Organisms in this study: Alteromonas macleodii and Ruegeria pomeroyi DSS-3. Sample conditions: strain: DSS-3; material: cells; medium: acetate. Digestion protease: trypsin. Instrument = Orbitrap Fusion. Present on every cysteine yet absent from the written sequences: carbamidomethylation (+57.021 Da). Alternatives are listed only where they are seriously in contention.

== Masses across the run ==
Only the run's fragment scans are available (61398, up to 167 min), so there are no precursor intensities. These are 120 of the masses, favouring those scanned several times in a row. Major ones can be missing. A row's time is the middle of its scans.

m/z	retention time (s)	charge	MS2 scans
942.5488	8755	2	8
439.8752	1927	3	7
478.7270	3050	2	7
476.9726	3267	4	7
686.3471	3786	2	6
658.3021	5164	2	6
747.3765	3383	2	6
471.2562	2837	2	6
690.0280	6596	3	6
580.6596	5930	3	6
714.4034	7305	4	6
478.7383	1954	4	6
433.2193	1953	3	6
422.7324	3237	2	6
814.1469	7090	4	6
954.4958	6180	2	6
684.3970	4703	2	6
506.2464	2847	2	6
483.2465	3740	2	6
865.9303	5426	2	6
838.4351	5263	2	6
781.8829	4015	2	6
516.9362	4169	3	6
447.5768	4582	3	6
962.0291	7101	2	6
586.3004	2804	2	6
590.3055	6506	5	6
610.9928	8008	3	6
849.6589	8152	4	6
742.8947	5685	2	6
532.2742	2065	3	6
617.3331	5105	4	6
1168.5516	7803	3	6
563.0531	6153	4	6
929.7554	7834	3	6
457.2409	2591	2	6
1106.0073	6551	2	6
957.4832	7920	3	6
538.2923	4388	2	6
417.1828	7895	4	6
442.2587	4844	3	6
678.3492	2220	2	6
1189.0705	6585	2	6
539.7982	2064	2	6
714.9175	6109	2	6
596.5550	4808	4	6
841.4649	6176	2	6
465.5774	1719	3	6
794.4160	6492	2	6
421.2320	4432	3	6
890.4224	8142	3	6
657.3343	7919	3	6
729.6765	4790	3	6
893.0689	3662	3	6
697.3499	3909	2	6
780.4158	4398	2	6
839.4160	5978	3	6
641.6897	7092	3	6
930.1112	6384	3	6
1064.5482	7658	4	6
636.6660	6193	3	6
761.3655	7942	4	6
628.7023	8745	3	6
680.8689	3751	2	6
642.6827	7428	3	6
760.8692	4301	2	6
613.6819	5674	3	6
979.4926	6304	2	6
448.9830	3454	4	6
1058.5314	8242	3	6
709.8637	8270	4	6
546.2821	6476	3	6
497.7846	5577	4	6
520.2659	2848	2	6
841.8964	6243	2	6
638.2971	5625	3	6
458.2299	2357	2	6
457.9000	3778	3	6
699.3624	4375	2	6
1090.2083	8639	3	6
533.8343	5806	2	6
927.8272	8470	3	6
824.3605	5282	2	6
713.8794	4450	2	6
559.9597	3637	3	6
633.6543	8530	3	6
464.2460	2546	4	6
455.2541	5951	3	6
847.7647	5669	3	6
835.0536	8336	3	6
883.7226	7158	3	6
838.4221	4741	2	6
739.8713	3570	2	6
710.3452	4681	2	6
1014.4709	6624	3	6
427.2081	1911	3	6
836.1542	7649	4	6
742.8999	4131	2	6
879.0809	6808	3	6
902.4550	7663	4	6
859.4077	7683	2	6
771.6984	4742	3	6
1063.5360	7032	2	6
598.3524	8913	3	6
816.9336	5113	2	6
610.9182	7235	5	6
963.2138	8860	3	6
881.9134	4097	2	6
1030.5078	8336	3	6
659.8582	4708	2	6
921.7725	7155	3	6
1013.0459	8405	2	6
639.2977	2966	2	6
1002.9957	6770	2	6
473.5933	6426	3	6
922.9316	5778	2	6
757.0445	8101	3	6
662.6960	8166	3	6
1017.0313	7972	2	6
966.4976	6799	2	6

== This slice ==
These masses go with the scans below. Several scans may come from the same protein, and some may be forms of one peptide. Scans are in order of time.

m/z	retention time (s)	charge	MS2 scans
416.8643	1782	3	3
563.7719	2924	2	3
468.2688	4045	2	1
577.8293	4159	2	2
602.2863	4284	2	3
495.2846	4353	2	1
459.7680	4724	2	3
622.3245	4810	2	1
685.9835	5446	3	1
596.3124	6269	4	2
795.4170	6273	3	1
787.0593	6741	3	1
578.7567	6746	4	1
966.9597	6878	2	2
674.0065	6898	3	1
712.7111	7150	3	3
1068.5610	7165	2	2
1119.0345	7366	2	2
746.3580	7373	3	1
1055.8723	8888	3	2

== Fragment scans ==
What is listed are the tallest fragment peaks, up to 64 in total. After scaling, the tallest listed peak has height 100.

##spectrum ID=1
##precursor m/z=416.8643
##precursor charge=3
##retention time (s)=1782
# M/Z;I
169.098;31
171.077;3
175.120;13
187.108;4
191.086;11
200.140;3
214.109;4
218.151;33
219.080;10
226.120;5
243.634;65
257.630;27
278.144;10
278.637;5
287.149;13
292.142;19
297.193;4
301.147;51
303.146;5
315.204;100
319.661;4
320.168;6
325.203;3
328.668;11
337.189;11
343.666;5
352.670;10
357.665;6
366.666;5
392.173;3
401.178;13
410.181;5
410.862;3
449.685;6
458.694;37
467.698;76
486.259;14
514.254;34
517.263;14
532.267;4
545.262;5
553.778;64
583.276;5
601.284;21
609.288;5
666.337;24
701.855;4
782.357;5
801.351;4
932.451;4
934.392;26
Labelled peaks: 169.098 (int PA), 191.086 (int SM-CO), 200.140 (y2-H2O+), 218.151 (y2+), 219.080 (int SM), 257.630 (b4++), 292.142 (b5-H2O++), 297.193 (y3-H2O+), 301.147 (b5++), 303.146 (b2-NH3+), 315.204 (y3+), 320.168 (b2+), 357.665 (b6-H2O++), 366.666 (b6++), 401.178 (b7-H2O++), 410.181 (b7++), 410.862 (p-H2O+++), 458.694 (b8-H2O++), 467.698 (b8++), 486.259 (a4+), 514.254 (b4+), 517.263 (y5+), 583.276 (b5-H2O+), 601.284 (b5+), 801.351 (b7-H2O+), 934.392 (b8+)
Leading candidate: YRGHSMSDPAK, probability 0.99

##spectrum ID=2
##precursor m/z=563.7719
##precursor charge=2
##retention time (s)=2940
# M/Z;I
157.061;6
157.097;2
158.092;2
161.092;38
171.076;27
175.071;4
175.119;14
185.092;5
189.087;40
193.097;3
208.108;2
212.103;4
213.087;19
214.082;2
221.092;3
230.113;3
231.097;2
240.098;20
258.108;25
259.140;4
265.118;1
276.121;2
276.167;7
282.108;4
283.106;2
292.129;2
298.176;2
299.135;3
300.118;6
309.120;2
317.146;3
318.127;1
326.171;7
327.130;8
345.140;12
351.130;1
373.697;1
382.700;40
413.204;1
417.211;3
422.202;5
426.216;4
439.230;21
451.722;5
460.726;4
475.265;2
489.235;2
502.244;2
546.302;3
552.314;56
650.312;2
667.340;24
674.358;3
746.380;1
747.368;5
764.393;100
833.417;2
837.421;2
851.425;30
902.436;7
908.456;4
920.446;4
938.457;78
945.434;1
Labelled peaks: 157.061 (int SS-H2O), 157.097 (int SP-CO), 158.092 (y1-NH3+), 161.092 (a2+), 171.076 (b2-H2O+), 175.071 (int SS), 175.119 (y1+), 185.092 (int SP), 189.087 (b2+), 213.087 (int PD), 258.108 (b3-H2O+), 259.140 (y2-NH3+), 265.118 (int YT), 276.121 (b3+), 276.167 (y2+), 282.108 (int SPD-H2O), 300.118 (int SPD), 326.171 (int PDI), 345.140 (b4-H2O+), 373.697 (y6-H2O++), 382.700 (y6++), 413.204 (int SPDI), 417.211 (y7-H2O++), 422.202 (y3-NH3+), 426.216 (y7++), 439.230 (y3+), 460.726 (y8-H2O++), 489.235 (int PDIY), 552.314 (y4+), 650.312 (y5-NH3+), 667.340 (y5+), 746.380 (y6-H2O+), 747.368 (y6-NH3+), 764.393 (y6+), 833.417 (y7-H2O+), 851.425 (y7+), 920.446 (y8-H2O+), 938.457 (y8+)
Leading candidate: STSSPDIYTR, probability 0.99

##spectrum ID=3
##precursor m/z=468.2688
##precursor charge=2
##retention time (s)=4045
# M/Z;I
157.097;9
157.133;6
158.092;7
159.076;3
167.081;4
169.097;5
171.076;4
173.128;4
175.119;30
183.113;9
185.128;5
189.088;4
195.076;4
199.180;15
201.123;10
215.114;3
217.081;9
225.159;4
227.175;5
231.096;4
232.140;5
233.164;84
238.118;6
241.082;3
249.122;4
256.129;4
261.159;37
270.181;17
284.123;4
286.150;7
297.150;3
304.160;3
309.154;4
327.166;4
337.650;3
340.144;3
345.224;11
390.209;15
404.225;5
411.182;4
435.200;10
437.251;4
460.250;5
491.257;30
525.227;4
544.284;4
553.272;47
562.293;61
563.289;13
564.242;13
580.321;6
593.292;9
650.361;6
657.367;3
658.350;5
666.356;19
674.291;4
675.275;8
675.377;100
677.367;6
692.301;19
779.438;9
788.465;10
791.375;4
Labelled peaks: 157.133 (int LA-CO), 158.092 (y1-NH3+), 159.076 (int AS), 171.076 (int ST-H2O), 175.119 (y1+), 185.128 (int LA), 189.088 (int ST), 199.180 (int LL-CO), 227.175 (int LL), 233.164 (a2+), 261.159 (b2+), 286.150 (y2-NH3+), 404.225 (y3+), 491.257 (y4+), 544.284 (y5-H2O+), 562.293 (y5+), 657.367 (y6-H2O+), 658.350 (y6-NH3+), 675.377 (y6+), 788.465 (y7+)
Leading candidate: FLLASTQR, probability 0.99

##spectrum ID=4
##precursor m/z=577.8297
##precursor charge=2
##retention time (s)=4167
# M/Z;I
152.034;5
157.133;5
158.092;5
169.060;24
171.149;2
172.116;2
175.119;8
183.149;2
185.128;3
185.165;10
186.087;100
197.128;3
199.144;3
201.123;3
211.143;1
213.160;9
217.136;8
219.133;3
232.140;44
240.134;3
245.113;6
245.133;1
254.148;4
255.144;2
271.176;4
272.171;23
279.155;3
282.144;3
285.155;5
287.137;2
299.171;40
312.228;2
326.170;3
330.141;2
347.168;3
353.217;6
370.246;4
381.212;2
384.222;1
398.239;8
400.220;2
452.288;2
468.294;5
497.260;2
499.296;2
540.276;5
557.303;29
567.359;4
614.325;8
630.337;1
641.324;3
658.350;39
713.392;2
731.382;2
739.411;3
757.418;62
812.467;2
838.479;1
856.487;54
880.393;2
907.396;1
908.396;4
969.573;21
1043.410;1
Labelled peaks: 158.092 (a2+), 169.060 (b2-NH3+), 171.149 (int VV-CO), 175.119 (y1+), 183.149 (int PI-CO), 185.165 (int IV-CO), 186.087 (b2+), 199.144 (int VV), 201.123 (int VT), 211.143 (int PI), 213.160 (int IV), 232.140 (y2+), 271.176 (a3+), 279.155 (y5++), 282.144 (b3-NH3+), 299.171 (b3+), 312.228 (int IVV), 326.170 (int PID), 330.141 (y3-NH3+), 347.168 (y3+), 370.246 (a4+), 381.212 (b4-NH3+), 398.239 (b4+), 540.276 (y5-NH3+), 557.303 (y5+), 641.324 (y6-NH3+), 658.350 (y6+), 739.411 (y7-H2O+), 757.418 (y7+), 838.479 (y8-H2O+), 856.487 (y8+), 969.573 (y9+)
Leading candidate: GQIVVTPIDGR, probability 0.99

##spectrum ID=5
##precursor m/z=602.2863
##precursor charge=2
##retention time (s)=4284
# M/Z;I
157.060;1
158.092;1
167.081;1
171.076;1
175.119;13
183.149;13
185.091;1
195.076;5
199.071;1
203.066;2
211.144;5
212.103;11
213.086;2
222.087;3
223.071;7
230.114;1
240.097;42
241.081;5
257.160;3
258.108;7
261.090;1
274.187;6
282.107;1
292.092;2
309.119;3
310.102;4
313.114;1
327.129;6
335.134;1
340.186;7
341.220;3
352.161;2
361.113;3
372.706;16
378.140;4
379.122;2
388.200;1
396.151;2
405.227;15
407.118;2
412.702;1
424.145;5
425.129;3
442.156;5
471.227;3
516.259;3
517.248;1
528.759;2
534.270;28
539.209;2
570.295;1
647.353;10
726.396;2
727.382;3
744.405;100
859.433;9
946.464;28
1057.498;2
Labelled peaks: 158.092 (y1-NH3+), 175.119 (y1+), 183.149 (int PI-CO), 185.091 (int DP-CO), 203.066 (int SD), 211.144 (int PI), 213.086 (int DP), 230.114 (a2+), 240.097 (b2-H2O+), 241.081 (b2-NH3+), 257.160 (y2-NH3+), 258.108 (b2+), 261.090 (int EM), 274.187 (y2+), 327.129 (b3-H2O+), 340.186 (int PIE), 372.706 (y6++), 388.200 (y3-NH3+), 405.227 (y3+), 442.156 (b4-H2O+), 471.227 (int PIEM), 516.259 (y4-H2O+), 517.248 (y4-NH3+), 528.759 (y9-H2O++), 534.270 (y4+), 539.209 (b5-H2O+), 570.295 (int PIEMV), 647.353 (y5+), 726.396 (y6-H2O+), 727.382 (y6-NH3+), 744.405 (y6+), 859.433 (y7+), 946.464 (y8+), 1057.498 (y9-NH3+)
Leading candidate: EQSDPIEMVR, probability 0.99

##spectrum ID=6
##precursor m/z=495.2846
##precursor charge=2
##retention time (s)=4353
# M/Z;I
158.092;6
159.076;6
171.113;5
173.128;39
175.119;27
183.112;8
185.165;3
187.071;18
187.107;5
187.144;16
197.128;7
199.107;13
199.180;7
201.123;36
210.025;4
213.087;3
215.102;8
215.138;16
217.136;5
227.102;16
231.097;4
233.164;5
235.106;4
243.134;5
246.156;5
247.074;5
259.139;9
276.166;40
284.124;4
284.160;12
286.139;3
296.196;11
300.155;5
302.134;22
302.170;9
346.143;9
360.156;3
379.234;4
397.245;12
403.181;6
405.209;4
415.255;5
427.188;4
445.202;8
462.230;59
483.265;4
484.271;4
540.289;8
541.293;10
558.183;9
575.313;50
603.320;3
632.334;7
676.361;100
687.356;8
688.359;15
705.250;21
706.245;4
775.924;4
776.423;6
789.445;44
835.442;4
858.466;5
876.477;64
Labelled peaks: 158.092 (y1-NH3+), 171.113 (int IG), 173.128 (a2+), 175.119 (y1+), 183.112 (b2-H2O+), 187.144 (int IT-CO), 197.128 (int IT-H2O), 201.123 (b2+), 213.087 (int ET-H2O), 215.138 (int IT), 231.097 (int ET), 259.139 (y2-NH3+), 276.166 (y2+), 284.160 (int SIT-H2O), 296.196 (b3-H2O+), 302.170 (int SIT), 397.245 (b4-H2O+), 405.209 (y3+), 415.255 (b4+), 445.202 (y4-NH3+), 462.230 (y4+), 575.313 (y5+), 676.361 (y6+), 789.445 (y7+), 858.466 (y8-H2O+), 876.477 (y8+)
Leading candidate: ISITIGETR, probability 0.99
Likely also present: DALFGPGGPR/2 at m/z 493.76, with 187.071 (b2+), 300.155 (b3+), 483.265 (y5+), 540.289 (y6+), 687.356 (y7+)

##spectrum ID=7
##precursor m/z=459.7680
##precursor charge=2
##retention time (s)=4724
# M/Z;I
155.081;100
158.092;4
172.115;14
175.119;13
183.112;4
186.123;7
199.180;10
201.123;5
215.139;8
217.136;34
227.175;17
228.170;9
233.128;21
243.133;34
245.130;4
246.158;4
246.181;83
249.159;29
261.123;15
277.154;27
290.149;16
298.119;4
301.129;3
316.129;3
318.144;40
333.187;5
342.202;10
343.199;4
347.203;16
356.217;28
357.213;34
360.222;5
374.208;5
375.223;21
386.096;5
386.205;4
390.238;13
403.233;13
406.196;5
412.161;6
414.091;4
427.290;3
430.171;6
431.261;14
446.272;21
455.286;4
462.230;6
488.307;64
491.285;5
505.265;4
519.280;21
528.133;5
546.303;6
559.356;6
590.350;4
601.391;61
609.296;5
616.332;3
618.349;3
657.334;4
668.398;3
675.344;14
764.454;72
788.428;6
Labelled peaks: 155.081 (b2+), 199.180 (int IL-CO), 215.139 (int LE-CO), 227.175 (int IL), 228.170 (y2-H2O+), 233.128 (int PY-CO), 243.133 (int LE), 246.181 (y2+), 249.159 (int YI-CO), 261.123 (int PY), 277.154 (int YI), 290.149 (a3+), 318.144 (b3+), 342.202 (int LEV), 356.217 (int ILE), 357.213 (y3-H2O+), 374.208 (int PYI), 375.223 (y3+), 390.238 (int YIL), 431.261 (y7++), 455.286 (int ILEV), 488.307 (y4+), 519.280 (int YILE), 601.391 (y5+), 616.332 (int PYILE), 764.454 (y6+)
Leading candidate: GPYILEVK, probability 0.99

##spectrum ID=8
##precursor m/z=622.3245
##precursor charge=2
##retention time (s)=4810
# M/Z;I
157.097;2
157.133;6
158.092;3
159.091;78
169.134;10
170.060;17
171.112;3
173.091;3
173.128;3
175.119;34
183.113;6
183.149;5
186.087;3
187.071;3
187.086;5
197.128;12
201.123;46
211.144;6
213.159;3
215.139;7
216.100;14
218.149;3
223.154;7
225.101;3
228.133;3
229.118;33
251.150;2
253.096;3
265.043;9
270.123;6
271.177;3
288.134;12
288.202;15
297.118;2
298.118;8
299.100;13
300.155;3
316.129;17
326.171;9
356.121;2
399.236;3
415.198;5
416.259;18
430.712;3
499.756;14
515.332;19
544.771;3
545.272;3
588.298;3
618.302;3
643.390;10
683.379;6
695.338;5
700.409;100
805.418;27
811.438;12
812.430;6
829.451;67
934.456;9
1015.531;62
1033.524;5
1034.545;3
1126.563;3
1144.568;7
Labelled peaks: 158.092 (y1-NH3+), 159.091 (Imm-W), 175.119 (y1+), 186.087 (int GQ), 187.071 (int EG), 201.123 (a2+), 228.133 (int QV), 229.118 (b2+), 271.177 (y2-NH3+), 288.134 (int EW-CO), 288.202 (y2+), 298.118 (int EW-H2O), 316.129 (int EW), 399.236 (y3-NH3+), 415.198 (b3+), 416.259 (y3+), 499.756 (y8-NH3++), 515.332 (y4+), 643.390 (y5+), 683.379 (y6-NH3+), 700.409 (y6+), 811.438 (y7-H2O+), 812.430 (y7-NH3+), 829.451 (y7+), 1015.531 (y8+), 1126.563 (y9-H2O+), 1144.568 (y9+)
Leading candidate: VEWEGQVQLR, probability 0.99

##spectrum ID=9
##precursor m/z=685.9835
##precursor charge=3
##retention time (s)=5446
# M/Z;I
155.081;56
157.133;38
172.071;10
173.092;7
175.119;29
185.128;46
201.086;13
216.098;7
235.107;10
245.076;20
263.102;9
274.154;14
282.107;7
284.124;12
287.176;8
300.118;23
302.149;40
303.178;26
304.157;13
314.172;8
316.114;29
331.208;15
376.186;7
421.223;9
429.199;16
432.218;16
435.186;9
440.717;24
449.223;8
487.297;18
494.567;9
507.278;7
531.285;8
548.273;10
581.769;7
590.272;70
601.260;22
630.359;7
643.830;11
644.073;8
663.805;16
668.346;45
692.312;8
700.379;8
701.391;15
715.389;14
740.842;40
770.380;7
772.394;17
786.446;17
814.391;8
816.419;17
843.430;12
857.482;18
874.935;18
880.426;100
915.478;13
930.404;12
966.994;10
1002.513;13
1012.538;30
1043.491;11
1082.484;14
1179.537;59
Labelled peaks: 155.081 (int PG), 157.133 (a2+), 173.092 (int AE-CO), 175.119 (y1+), 185.128 (b2+), 201.086 (int AE), 235.107 (int DF-CO), 245.076 (int ED), 263.102 (int DF), 282.107 (int PSD-H2O), 300.118 (int PSD), 302.149 (int FPG), 303.178 (y2+), 314.172 (b3+), 316.114 (int AED), 429.199 (b4+), 432.218 (y3+), 440.717 (y7++), 531.285 (y4+), 590.272 (y10++), 601.260 (int PGFPSD), 663.805 (y11++), 668.346 (y5+), 692.312 (y12++), 740.842 (y13++), 880.426 (y7+), 1043.491 (b10-H2O+), 1082.484 (y9+), 1179.537 (y10+)
Leading candidate: LAEDFPGFPSDPDHVEQR, probability 0.99

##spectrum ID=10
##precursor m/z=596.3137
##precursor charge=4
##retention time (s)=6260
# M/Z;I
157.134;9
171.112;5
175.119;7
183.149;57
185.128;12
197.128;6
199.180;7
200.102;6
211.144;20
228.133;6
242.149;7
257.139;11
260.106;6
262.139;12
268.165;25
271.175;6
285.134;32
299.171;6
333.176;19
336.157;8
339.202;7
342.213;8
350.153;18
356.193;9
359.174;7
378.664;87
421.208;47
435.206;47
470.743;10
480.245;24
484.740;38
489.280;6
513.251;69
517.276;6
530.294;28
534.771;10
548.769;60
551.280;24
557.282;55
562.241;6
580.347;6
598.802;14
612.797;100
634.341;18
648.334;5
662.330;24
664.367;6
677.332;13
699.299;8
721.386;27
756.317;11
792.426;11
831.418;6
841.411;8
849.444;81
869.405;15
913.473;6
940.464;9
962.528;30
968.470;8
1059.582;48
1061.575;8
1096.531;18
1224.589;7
Labelled peaks: 157.134 (int LA-CO), 171.112 (int GI), 183.149 (int PL-CO), 185.128 (int LA), 197.128 (int VP), 200.102 (int AQ), 211.144 (int PL), 228.133 (int QV), 242.149 (int LGA), 257.139 (a2+), 262.139 (y2+), 268.165 (int PLG), 285.134 (b2+), 299.171 (int AQV), 333.176 (y3+), 339.202 (int PLGA), 350.153 (b6++), 356.193 (int VGAQ), 378.664 (b7++), 435.206 (b8++), 480.245 (y4+), 484.740 (b9++), 513.251 (b10++), 530.294 (y11++), 548.769 (b11++), 551.280 (y5+), 562.241 (b5+), 612.797 (b12++), 662.330 (b13++), 664.367 (y6+), 699.299 (b6+), 721.386 (y7+), 756.317 (b7+), 792.426 (y8+), 841.411 (a8+), 849.444 (y9+), 869.405 (b8+), 962.528 (y10+), 968.470 (b9+), 1059.582 (y11+), 1096.531 (b11+), 1224.589 (b12+)
Leading candidate: HFYGGHGIVGAQVPLGAGLAFADK, probability 0.99

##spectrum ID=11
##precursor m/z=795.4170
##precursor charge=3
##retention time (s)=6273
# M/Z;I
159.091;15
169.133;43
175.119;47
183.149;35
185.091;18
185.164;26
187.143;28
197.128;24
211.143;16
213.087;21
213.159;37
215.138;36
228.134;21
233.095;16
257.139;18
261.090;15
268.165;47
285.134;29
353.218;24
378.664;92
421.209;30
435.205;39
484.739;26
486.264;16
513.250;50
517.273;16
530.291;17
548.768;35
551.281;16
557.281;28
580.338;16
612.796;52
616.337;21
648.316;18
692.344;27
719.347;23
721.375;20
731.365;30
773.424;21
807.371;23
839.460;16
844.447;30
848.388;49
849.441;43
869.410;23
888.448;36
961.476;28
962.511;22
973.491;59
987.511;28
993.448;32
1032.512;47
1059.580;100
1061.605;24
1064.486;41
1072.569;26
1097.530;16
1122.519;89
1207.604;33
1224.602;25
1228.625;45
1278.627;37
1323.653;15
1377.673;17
Labelled peaks: 228.134 (int VGA), 257.139 (a2+), 268.165 (int PLG), 285.134 (b2+), 378.664 (b7++), 435.205 (b8++), 484.739 (b9++), 513.250 (b10++), 530.291 (y11++), 548.768 (b11++), 551.281 (y5+), 612.796 (b12++), 849.441 (y9+), 869.410 (b8+), 1059.580 (y11+), 1323.653 (b13+)
Leading candidate: HFYGGHGIVGAQVPLGAGLAFADK as its M+2 isotope, probability 0.99

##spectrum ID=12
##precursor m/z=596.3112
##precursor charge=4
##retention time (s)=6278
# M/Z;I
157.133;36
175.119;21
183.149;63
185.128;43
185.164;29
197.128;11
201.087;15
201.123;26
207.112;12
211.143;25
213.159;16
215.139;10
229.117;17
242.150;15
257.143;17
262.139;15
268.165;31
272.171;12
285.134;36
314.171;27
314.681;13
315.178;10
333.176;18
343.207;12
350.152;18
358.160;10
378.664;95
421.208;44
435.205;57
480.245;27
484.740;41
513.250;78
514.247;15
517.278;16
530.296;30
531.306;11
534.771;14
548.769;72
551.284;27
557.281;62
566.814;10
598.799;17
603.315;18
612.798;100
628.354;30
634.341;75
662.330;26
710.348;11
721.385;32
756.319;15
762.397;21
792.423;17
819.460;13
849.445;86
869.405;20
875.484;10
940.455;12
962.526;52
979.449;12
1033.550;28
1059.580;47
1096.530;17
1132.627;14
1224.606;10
The same precursor as scan 10 and at about the same time. Recurring here: scan 10's y4+, y5+, y7+, y8+, y9+, y10+, y11+ and y11++.
Labelled peaks: 157.133 (int LA-CO), 183.149 (int PL-CO), 185.128 (int LA), 185.164 (int IV-CO), 197.128 (int VP), 211.143 (int PL), 213.159 (int IV), 242.150 (int LGA), 257.143 (a2+), 262.139 (y2+), 268.165 (int PLG), 285.134 (b2+), 333.176 (y3+), 350.152 (b6++), 378.664 (b7++), 435.205 (b8++), 480.245 (y4+), 484.740 (b9++), 513.250 (b10++), 530.296 (y11++), 548.769 (b11++), 551.284 (y5+), 612.798 (b12++), 662.330 (b13++), 721.385 (y7+), 756.319 (b7+), 792.423 (y8+), 849.445 (y9+), 869.405 (b8+), 962.526 (y10+), 1059.580 (y11+), 1096.530 (b11+)
Leading candidate: HFYGGHGIVGAQVPLGAGLAFADK, probability 0.99

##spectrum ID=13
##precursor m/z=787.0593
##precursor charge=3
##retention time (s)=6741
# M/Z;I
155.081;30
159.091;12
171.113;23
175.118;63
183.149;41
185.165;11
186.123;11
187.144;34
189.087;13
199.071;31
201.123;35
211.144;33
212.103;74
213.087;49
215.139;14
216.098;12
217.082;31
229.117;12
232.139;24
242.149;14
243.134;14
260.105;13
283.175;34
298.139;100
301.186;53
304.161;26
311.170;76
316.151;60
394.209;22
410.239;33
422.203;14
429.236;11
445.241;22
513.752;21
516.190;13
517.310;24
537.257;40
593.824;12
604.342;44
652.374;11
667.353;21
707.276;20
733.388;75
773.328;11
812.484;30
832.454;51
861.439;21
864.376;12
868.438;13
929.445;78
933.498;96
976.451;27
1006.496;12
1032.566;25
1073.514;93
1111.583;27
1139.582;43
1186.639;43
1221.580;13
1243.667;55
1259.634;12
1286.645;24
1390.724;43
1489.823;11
Labelled peaks: 186.123 (y2-H2O+), 283.175 (y3-H2O+), 301.186 (y3+), 445.241 (y5+), 513.752 (b9++), 516.190 (int PDTSD), 537.257 (y11++), 667.353 (b6+), 861.439 (y9+), 929.445 (b8+), 976.451 (y10+), 1073.514 (y11+), 1111.583 (a10+), 1139.582 (b10+), 1286.645 (b11+)
Leading candidate: GRNPELFDPLFPDTSDIGSPGK, probability 0.90
Likely also present: DTVIEPNVVFGPGVTVESGATIR/3 at m/z 786.41, with 175.118 (y1+), 217.082 (b2+), 316.151 (b3+), 429.236 (b4+), 517.310 (y5+), 604.342 (y6+), 832.454 (y8+), 868.438 (b8+), 933.498 (y9+), 1032.566 (y10+), 1186.639 (y12+), 1243.667 (y13+), 1390.724 (y14+)

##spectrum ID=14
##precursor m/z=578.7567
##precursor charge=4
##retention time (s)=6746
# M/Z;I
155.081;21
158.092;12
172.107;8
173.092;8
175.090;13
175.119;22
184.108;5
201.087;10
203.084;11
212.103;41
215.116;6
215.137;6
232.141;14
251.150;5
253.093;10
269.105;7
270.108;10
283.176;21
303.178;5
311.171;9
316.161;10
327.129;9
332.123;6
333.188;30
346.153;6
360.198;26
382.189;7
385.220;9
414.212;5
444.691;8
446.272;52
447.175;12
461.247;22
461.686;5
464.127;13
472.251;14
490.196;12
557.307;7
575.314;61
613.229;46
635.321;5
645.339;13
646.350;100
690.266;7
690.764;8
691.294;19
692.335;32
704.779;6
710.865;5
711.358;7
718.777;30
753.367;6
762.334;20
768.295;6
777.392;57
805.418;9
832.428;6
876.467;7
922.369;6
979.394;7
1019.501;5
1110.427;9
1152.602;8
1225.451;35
Labelled peaks: 155.081 (int PG), 158.092 (y1-NH3+), 173.092 (int AE-CO), 175.090 (int MA-CO), 175.119 (y1+), 201.087 (int AE), 203.084 (int MA), 212.103 (int PGG), 215.116 (y2-NH3+), 215.137 (int LT), 232.141 (y2+), 253.093 (b2+), 269.105 (int HM), 270.108 (int DPG), 311.171 (int PGGV), 316.161 (y3-NH3+), 327.129 (int DPGG), 333.188 (y3+), 346.153 (b6++), 382.189 (int HML), 446.272 (y4+), 447.175 (b4+), 461.686 (b8++), 464.127 (int CGMD), 490.196 (b9++), 557.307 (y5-H2O+), 575.314 (y5+), 613.229 (b11++), 646.350 (y6+), 690.266 (b13++), 690.764 (b13++ isotope), 691.294 (b6+), 718.777 (b14++), 762.334 (b7+), 777.392 (y7+), 876.467 (y8+), 922.369 (b8+), 979.394 (b9+), 1110.427 (b10+), 1225.451 (b11+)
Leading candidate: DHGHMLACGMDPGGVMAELTGR, probability 0.99
Likely also present: RLDSYGLAYLHMIEGQTGGAR/4 at m/z 577.79, with 303.178 (y3+), 360.198 (y4+), 385.220 (b3+), 461.247 (y5+), 472.251 (b4+), 692.335 (b6+), 805.418 (b7+), 1152.602 (b10+)

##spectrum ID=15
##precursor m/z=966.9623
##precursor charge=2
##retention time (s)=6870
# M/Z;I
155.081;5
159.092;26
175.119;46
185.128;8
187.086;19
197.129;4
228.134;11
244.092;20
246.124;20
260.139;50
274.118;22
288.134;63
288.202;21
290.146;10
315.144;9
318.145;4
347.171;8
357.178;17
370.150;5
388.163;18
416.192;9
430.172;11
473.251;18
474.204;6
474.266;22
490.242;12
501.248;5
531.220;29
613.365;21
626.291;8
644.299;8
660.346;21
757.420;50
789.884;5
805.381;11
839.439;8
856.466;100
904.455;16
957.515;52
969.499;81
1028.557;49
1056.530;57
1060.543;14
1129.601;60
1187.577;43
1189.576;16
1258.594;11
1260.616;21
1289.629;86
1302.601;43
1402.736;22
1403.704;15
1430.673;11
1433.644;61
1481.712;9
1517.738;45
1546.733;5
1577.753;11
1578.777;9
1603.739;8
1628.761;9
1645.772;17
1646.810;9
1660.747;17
Labelled peaks: 159.092 (Imm-W), 175.119 (y1+), 197.129 (int PV), 244.092 (int QD), 260.139 (a2+), 288.134 (b2+), 288.202 (y2+), 315.144 (int WQ), 357.178 (int QDL), 416.192 (b3+), 430.172 (int WQD), 474.266 (y4+), 531.220 (b4+), 626.291 (b5-H2O+), 644.299 (b5+), 660.346 (y5+), 839.439 (y7-NH3+), 856.466 (y7+), 957.515 (y8+), 1028.557 (y9+), 1129.601 (y10+), 1289.629 (y11+), 1517.738 (y13+), 1628.761 (y14-NH3+)
Leading candidate: TWQDLCTATPVWGEIR, probability 0.99
Likely also present: SWGGIMDMSPDGSPIIDR/2 at m/z 967.44, with 274.118 (b2+), 290.146 (y2+), 388.163 (b4+), 501.248 (b5+), 613.365 (y5+), 757.420 (y7+), 969.499 (y9+), 1056.530 (y10+), 1187.577 (y11+), 1302.601 (y12+), 1433.644 (y13+), 1546.733 (y14+), 1603.739 (y15+)

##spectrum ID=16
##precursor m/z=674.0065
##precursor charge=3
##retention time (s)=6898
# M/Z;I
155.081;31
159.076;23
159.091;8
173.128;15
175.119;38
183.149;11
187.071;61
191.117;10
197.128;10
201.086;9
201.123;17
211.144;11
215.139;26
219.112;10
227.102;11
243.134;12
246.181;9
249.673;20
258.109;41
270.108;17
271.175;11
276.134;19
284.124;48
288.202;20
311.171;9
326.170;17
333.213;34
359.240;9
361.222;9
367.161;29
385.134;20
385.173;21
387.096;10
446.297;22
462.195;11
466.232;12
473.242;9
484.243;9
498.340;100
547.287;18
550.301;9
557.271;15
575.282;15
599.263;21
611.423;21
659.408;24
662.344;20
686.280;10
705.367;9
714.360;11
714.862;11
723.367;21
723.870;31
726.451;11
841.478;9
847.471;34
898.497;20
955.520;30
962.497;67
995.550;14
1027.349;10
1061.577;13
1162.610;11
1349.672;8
Labelled peaks: 159.076 (a2+), 187.071 (b2+), 215.139 (y4-NH3++), 246.181 (y2+), 258.109 (b3+), 276.134 (int AFG), 284.124 (int PGE), 333.213 (y3+), 385.173 (int PGET), 446.297 (y4+), 462.195 (b5+), 473.242 (y9-NH3++), 484.243 (int PGETV), 547.287 (a6+), 557.271 (b6-H2O+), 575.282 (b6+), 599.263 (int PGETVD), 659.408 (y6+), 714.360 (y14-H2O++), 714.862 (y14-NH3++), 723.367 (y14++), 723.870 (y14++ isotope), 847.471 (y8+), 962.497 (y9+), 1162.610 (y11+)
Leading candidate: GEAFGIPGETVDGMNVLSVK, probability 0.99

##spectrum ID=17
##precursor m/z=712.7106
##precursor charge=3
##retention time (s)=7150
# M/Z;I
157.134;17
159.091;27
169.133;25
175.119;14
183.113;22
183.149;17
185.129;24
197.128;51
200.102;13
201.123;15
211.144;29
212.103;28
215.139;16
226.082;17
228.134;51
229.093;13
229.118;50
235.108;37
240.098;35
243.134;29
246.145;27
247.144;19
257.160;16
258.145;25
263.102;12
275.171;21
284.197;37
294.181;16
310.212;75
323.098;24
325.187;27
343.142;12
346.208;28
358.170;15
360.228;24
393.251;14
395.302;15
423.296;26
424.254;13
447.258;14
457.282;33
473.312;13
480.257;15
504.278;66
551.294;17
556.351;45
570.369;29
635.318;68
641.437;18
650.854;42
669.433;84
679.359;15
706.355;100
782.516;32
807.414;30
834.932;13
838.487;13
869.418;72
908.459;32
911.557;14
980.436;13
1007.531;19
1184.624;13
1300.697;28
Labelled peaks: 183.149 (a2+), 211.144 (b2+), 257.160 (y2-H2O+), 258.145 (y2-NH3+), 275.171 (y2+), 310.212 (b3+), 346.208 (y3+), 358.170 (int GTAQ), 360.228 (int VIF), 395.302 (a4+), 423.296 (b4+), 447.258 (y4+), 457.282 (int PVIF), 473.312 (int IFVI), 504.278 (y5+), 556.351 (int PVIFV), 570.369 (b5+), 635.318 (y6+), 641.437 (a6+), 669.433 (b6+), 706.355 (y7+), 782.516 (b7+), 869.418 (y8+), 911.557 (b8+)
Leading candidate: LPVIFVIENNQYAMGTAQK, probability 0.99

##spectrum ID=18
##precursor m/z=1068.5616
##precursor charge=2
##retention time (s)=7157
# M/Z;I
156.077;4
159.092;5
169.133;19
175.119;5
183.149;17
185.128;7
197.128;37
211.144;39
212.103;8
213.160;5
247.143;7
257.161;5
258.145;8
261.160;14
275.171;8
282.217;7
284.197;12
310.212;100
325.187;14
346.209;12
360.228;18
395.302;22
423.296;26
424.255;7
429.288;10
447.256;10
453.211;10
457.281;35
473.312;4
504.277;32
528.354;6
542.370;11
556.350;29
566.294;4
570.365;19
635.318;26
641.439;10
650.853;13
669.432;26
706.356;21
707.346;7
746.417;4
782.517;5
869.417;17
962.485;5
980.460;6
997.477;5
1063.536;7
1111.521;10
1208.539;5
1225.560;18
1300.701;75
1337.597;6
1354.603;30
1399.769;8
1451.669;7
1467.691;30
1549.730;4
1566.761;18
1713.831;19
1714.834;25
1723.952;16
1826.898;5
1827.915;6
Same neutral mass as scan 17, in a different charge state and at about the same time. Shared peaks include that scan's b7+, y2+, y3+, y4+, y5+, y6+, y7+ and y8+.
Labelled peaks: 169.133 (int PV-CO), 183.149 (a2+), 197.128 (int PV), 211.144 (b2+), 213.160 (int VI), 247.143 (int FV), 257.161 (y2-H2O+), 258.145 (y2-NH3+), 261.160 (int IF), 275.171 (y2+), 282.217 (a3+), 310.212 (b3+), 346.209 (y3+), 360.228 (int VIF), 395.302 (a4+), 423.296 (b4+), 447.256 (y4+), 457.281 (int PVIF), 473.312 (int IFVI), 504.277 (y5+), 542.370 (a5+), 556.350 (int PVIFV), 570.365 (b5+), 635.318 (y6+), 641.439 (a6+), 669.432 (b6+), 706.356 (y7+), 782.517 (b7+), 869.417 (y8+), 997.477 (y9+), 1111.521 (y10+), 1208.539 (y11-NH3+), 1225.560 (y11+), 1354.603 (y12+), 1467.691 (y13+), 1549.730 (y14-NH3+), 1566.761 (y14+), 1713.831 (y15+), 1714.834 (y15+ isotope), 1826.898 (y16+), 1827.915 (y16+ isotope)
Leading candidate: LPVIFVIENNQYAMGTAQK, probability 0.99

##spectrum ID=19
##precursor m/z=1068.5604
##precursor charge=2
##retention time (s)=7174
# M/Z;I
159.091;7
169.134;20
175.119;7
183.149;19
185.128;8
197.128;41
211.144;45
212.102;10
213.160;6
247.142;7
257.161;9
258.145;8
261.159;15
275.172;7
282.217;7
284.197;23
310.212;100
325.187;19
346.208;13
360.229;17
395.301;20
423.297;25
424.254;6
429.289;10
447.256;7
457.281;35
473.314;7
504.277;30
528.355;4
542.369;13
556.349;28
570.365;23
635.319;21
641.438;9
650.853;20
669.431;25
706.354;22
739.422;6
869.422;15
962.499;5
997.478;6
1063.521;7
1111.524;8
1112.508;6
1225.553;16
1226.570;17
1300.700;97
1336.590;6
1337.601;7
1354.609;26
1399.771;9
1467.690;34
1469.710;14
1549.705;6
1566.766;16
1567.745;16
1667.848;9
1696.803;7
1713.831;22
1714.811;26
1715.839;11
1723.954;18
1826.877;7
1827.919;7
The same precursor as scan 18 and at about the same time. Recurring here: that scan's y8+, y9+, y10+, y11+, y12+, y13+, y14+ and y15+.
Labelled peaks: 169.134 (int PV-CO), 183.149 (a2+), 197.128 (int PV), 211.144 (b2+), 213.160 (int VI), 247.142 (int FV), 257.161 (y2-H2O+), 258.145 (y2-NH3+), 261.159 (int IF), 275.172 (y2+), 282.217 (a3+), 310.212 (b3+), 346.208 (y3+), 360.229 (int VIF), 395.301 (a4+), 423.297 (b4+), 447.256 (y4+), 457.281 (int PVIF), 473.314 (int IFVI), 504.277 (y5+), 542.369 (a5+), 556.349 (int PVIFV), 570.365 (b5+), 635.319 (y6+), 641.438 (a6+), 669.431 (b6+), 706.354 (y7+), 869.422 (y8+), 997.478 (y9+), 1111.524 (y10+), 1225.553 (y11+), 1336.590 (y12-H2O+), 1337.601 (y12-H2O+ isotope), 1354.609 (y12+), 1467.690 (y13+), 1566.766 (y14+), 1696.803 (y15-NH3+), 1713.831 (y15+)
Leading candidate: LPVIFVIENNQYAMGTAQK, probability 0.99

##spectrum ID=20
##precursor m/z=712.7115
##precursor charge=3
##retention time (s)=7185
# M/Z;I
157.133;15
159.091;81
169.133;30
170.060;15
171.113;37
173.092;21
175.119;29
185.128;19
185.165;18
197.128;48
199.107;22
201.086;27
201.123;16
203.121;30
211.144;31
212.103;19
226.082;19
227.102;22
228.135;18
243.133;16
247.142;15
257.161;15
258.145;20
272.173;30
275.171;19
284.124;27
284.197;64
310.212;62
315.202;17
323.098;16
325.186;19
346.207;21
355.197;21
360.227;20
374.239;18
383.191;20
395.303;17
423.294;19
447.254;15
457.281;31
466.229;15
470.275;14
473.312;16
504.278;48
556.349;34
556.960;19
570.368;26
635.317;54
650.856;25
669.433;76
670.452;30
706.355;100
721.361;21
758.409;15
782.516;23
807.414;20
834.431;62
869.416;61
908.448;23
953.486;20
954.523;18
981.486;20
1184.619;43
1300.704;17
The same precursor as scan 17. Recurring here: scan 17's b7+, y2+, y3+, y4+, y5+, y6+, y7+ and y8+.
Labelled peaks: 211.144 (b2+), 257.161 (y2-H2O+), 258.145 (y2-NH3+), 275.171 (y2+), 310.212 (b3+), 346.207 (y3+), 360.227 (int VIF), 395.303 (a4+), 423.294 (b4+), 447.254 (y4+), 457.281 (int PVIF), 473.312 (int IFVI), 504.278 (y5+), 556.349 (int PVIFV), 570.368 (b5+), 635.317 (y6+), 669.433 (b6+), 706.355 (y7+), 782.516 (b7+), 869.416 (y8+)
Leading candidate: LPVIFVIENNQYAMGTAQK, probability 0.99
Likely also present: GIIWPEGVTPFHCGIVNLK/3 at m/z 713.04, with 171.113 (b2+), 284.197 (b3+), 374.239 (y3+), 470.275 (b4+), 1184.619 (y10+)

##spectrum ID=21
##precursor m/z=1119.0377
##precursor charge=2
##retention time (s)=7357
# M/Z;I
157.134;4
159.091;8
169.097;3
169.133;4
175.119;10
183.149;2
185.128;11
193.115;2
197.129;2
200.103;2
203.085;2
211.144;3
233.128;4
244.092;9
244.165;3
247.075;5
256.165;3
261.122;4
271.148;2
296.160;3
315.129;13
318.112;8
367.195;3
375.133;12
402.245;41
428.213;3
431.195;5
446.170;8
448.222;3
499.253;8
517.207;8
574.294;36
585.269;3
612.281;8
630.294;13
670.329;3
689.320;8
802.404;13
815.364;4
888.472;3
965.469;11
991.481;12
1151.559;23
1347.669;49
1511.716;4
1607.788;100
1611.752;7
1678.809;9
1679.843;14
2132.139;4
Labelled peaks: 157.134 (a2+), 159.091 (Imm-W), 169.097 (int AP), 169.133 (int PV-CO), 175.119 (y1+), 185.128 (b2+), 197.129 (int PV), 200.103 (int QA), 203.085 (int AM), 233.128 (int PY-CO), 244.092 (int DQ), 247.075 (int MD), 261.122 (int PY), 315.129 (int DQA), 318.112 (int AMD), 375.133 (int MDQ), 402.245 (y4+), 431.195 (b4+), 446.170 (int AMDQ), 574.294 (y6+), 612.281 (b6-H2O+), 630.294 (b6+), 689.320 (y7+), 802.404 (y8+), 965.469 (y9+), 1151.559 (y10+), 1347.669 (y12+), 1607.788 (y14+), 1678.809 (y15+)
Leading candidate: LAMDQAPYPVWYLDGDGGIR, probability 0.99

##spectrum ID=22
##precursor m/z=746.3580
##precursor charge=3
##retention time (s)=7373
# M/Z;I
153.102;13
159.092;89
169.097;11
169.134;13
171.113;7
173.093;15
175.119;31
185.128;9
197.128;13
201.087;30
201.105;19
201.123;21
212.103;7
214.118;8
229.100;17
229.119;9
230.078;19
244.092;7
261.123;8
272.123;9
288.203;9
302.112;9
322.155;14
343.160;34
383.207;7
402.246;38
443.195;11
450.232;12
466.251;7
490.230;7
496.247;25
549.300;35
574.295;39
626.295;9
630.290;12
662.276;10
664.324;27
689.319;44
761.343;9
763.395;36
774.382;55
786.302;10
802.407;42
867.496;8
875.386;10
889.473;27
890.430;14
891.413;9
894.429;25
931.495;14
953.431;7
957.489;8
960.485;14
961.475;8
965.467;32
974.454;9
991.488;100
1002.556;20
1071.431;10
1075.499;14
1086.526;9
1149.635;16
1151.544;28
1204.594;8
The same neutral mass as scan 21, at another charge and at about the same time. Recurring here: scan 21's b6+, y1+, y4+, y6+, y7+, y8+, y9+ and y10+.
Labelled peaks: 159.092 (Imm-W), 175.119 (y1+), 185.128 (b2+), 230.078 (int GDG), 288.203 (y2+), 343.160 (int DGGI), 383.207 (int PVW), 402.246 (y4+), 574.295 (y6+), 630.290 (b6+), 689.319 (y7+), 774.382 (int PVWYLD), 802.407 (y8+), 965.467 (y9+), 1086.526 (b10+), 1151.544 (y10+)
Leading candidate: LAMDQAPYPVWYLDGDGGIR, probability 0.99

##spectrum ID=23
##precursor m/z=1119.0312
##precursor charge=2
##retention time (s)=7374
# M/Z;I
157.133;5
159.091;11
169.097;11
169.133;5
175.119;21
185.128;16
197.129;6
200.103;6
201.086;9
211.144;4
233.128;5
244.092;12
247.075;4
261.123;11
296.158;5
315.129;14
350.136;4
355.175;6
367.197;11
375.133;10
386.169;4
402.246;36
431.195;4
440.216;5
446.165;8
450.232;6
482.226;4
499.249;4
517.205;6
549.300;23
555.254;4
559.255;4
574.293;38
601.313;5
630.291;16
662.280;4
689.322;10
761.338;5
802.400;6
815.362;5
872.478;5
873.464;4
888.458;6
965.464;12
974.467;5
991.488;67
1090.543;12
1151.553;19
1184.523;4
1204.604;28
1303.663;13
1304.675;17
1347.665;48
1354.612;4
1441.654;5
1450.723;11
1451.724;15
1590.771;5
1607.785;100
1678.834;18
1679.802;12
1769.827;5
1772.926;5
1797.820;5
Same neutral mass as scan 22, in a different charge state and at about the same time. Recurring here: that scan's b6+, y1+, y4+, y6+, y7+, y8+, y9+ and y10+.
Labelled peaks: 157.133 (a2+), 159.091 (Imm-W), 169.097 (int AP), 169.133 (int PV-CO), 175.119 (y1+), 185.128 (b2+), 197.129 (int PV), 200.103 (int QA), 233.128 (int PY-CO), 244.092 (int DQ), 247.075 (int MD), 261.123 (int PY), 315.129 (int DQA), 375.133 (int MDQ), 402.246 (y4+), 431.195 (b4+), 559.255 (b5+), 574.293 (y6+), 630.291 (b6+), 689.322 (y7+), 802.400 (y8+), 965.464 (y9+), 1151.553 (y10+), 1347.665 (y12+), 1590.771 (y14-NH3+), 1607.785 (y14+), 1678.834 (y15+)
Leading candidate: LAMDQAPYPVWYLDGDGGIR, probability 0.90

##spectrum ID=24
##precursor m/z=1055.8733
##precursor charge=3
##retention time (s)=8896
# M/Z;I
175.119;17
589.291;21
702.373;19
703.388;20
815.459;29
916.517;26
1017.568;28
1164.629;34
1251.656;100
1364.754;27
Labelled peaks: 175.119 (y1+), 589.291 (y5+), 702.373 (y6+), 815.459 (y7+), 916.517 (y8+), 1017.568 (y9+), 1164.629 (y10+), 1251.656 (y11+), 1364.754 (y12+)
Leading candidate: SGANLTCTVSPIQNGSTLISFTTLIDDLAR, probability 0.90

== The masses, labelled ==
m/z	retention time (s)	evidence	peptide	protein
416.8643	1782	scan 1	YRGHSMSDPAK	pdhA
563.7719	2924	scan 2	STSSPDIYTR	pdhA
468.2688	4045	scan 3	FLLASTQR	PAS domain-containing protein (Q5LLQ4)
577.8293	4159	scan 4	GQIVVTPIDGR	PAS domain-containing protein (Q5LLQ4)
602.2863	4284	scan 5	EQSDPIEMVR	pdhA
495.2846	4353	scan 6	ISITIGETR	PAS domain-containing protein (Q5LLQ4)
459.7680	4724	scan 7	GPYILEVK	pdhA
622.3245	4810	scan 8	VEWEGQVQLR	PAS domain-containing protein (Q5LLQ4)
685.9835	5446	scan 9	LAEDFPGFPSDPDHVEQR	PAS domain-containing protein (Q5LLQ4)
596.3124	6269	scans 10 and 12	HFYGGHGIVGAQVPLGAGLAFADK	pdhA
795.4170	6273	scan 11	HFYGGHGIVGAQVPLGAGLAFADK as its M+2 isotope	pdhA
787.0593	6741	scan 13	GRNPELFDPLFPDTSDIGSPGK	PAS domain-containing protein (Q5LLQ4)
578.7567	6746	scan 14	DHGHMLACGMDPGGVMAELTGR	pdhA
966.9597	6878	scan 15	TWQDLCTATPVWGEIR	PAS domain-containing protein (Q5LLQ4)
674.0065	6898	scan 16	GEAFGIPGETVDGMNVLSVK	pdhA
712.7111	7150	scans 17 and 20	LPVIFVIENNQYAMGTAQK	pdhA
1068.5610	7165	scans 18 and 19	LPVIFVIENNQYAMGTAQK	pdhA
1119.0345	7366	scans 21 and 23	LAMDQAPYPVWYLDGDGGIR	PAS domain-containing protein (Q5LLQ4)
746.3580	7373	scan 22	LAMDQAPYPVWYLDGDGGIR	PAS domain-containing protein (Q5LLQ4)
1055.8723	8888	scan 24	SGANLTCTVSPIQNGSTLISFTTLIDDLAR	PAS domain-containing protein (Q5LLQ4)

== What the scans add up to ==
- Scans 1, 2, 5, 7, 10, 11, 12, 14, 16, 17, 18, 19 and 20: 8 peptides of Pyruvate dehydrogenase E1 component subunit alpha (pdhA, Q5LR89). These scans cover residues 77-98, 118-141, 175-193, 195-224, 239-246, 250-260 and 272-281 of its 330 residues.
- Scans 3, 4, 6, 8, 9, 13, 15, 21, 22, 23 and 24: 9 peptides of PAS domain-containing protein (SPO3868, Q5LLQ4). These scans cover residues 21-28, 75-103, 142-161, 176-197, 201-209, 429-444 and 454-493 of its 500 residues.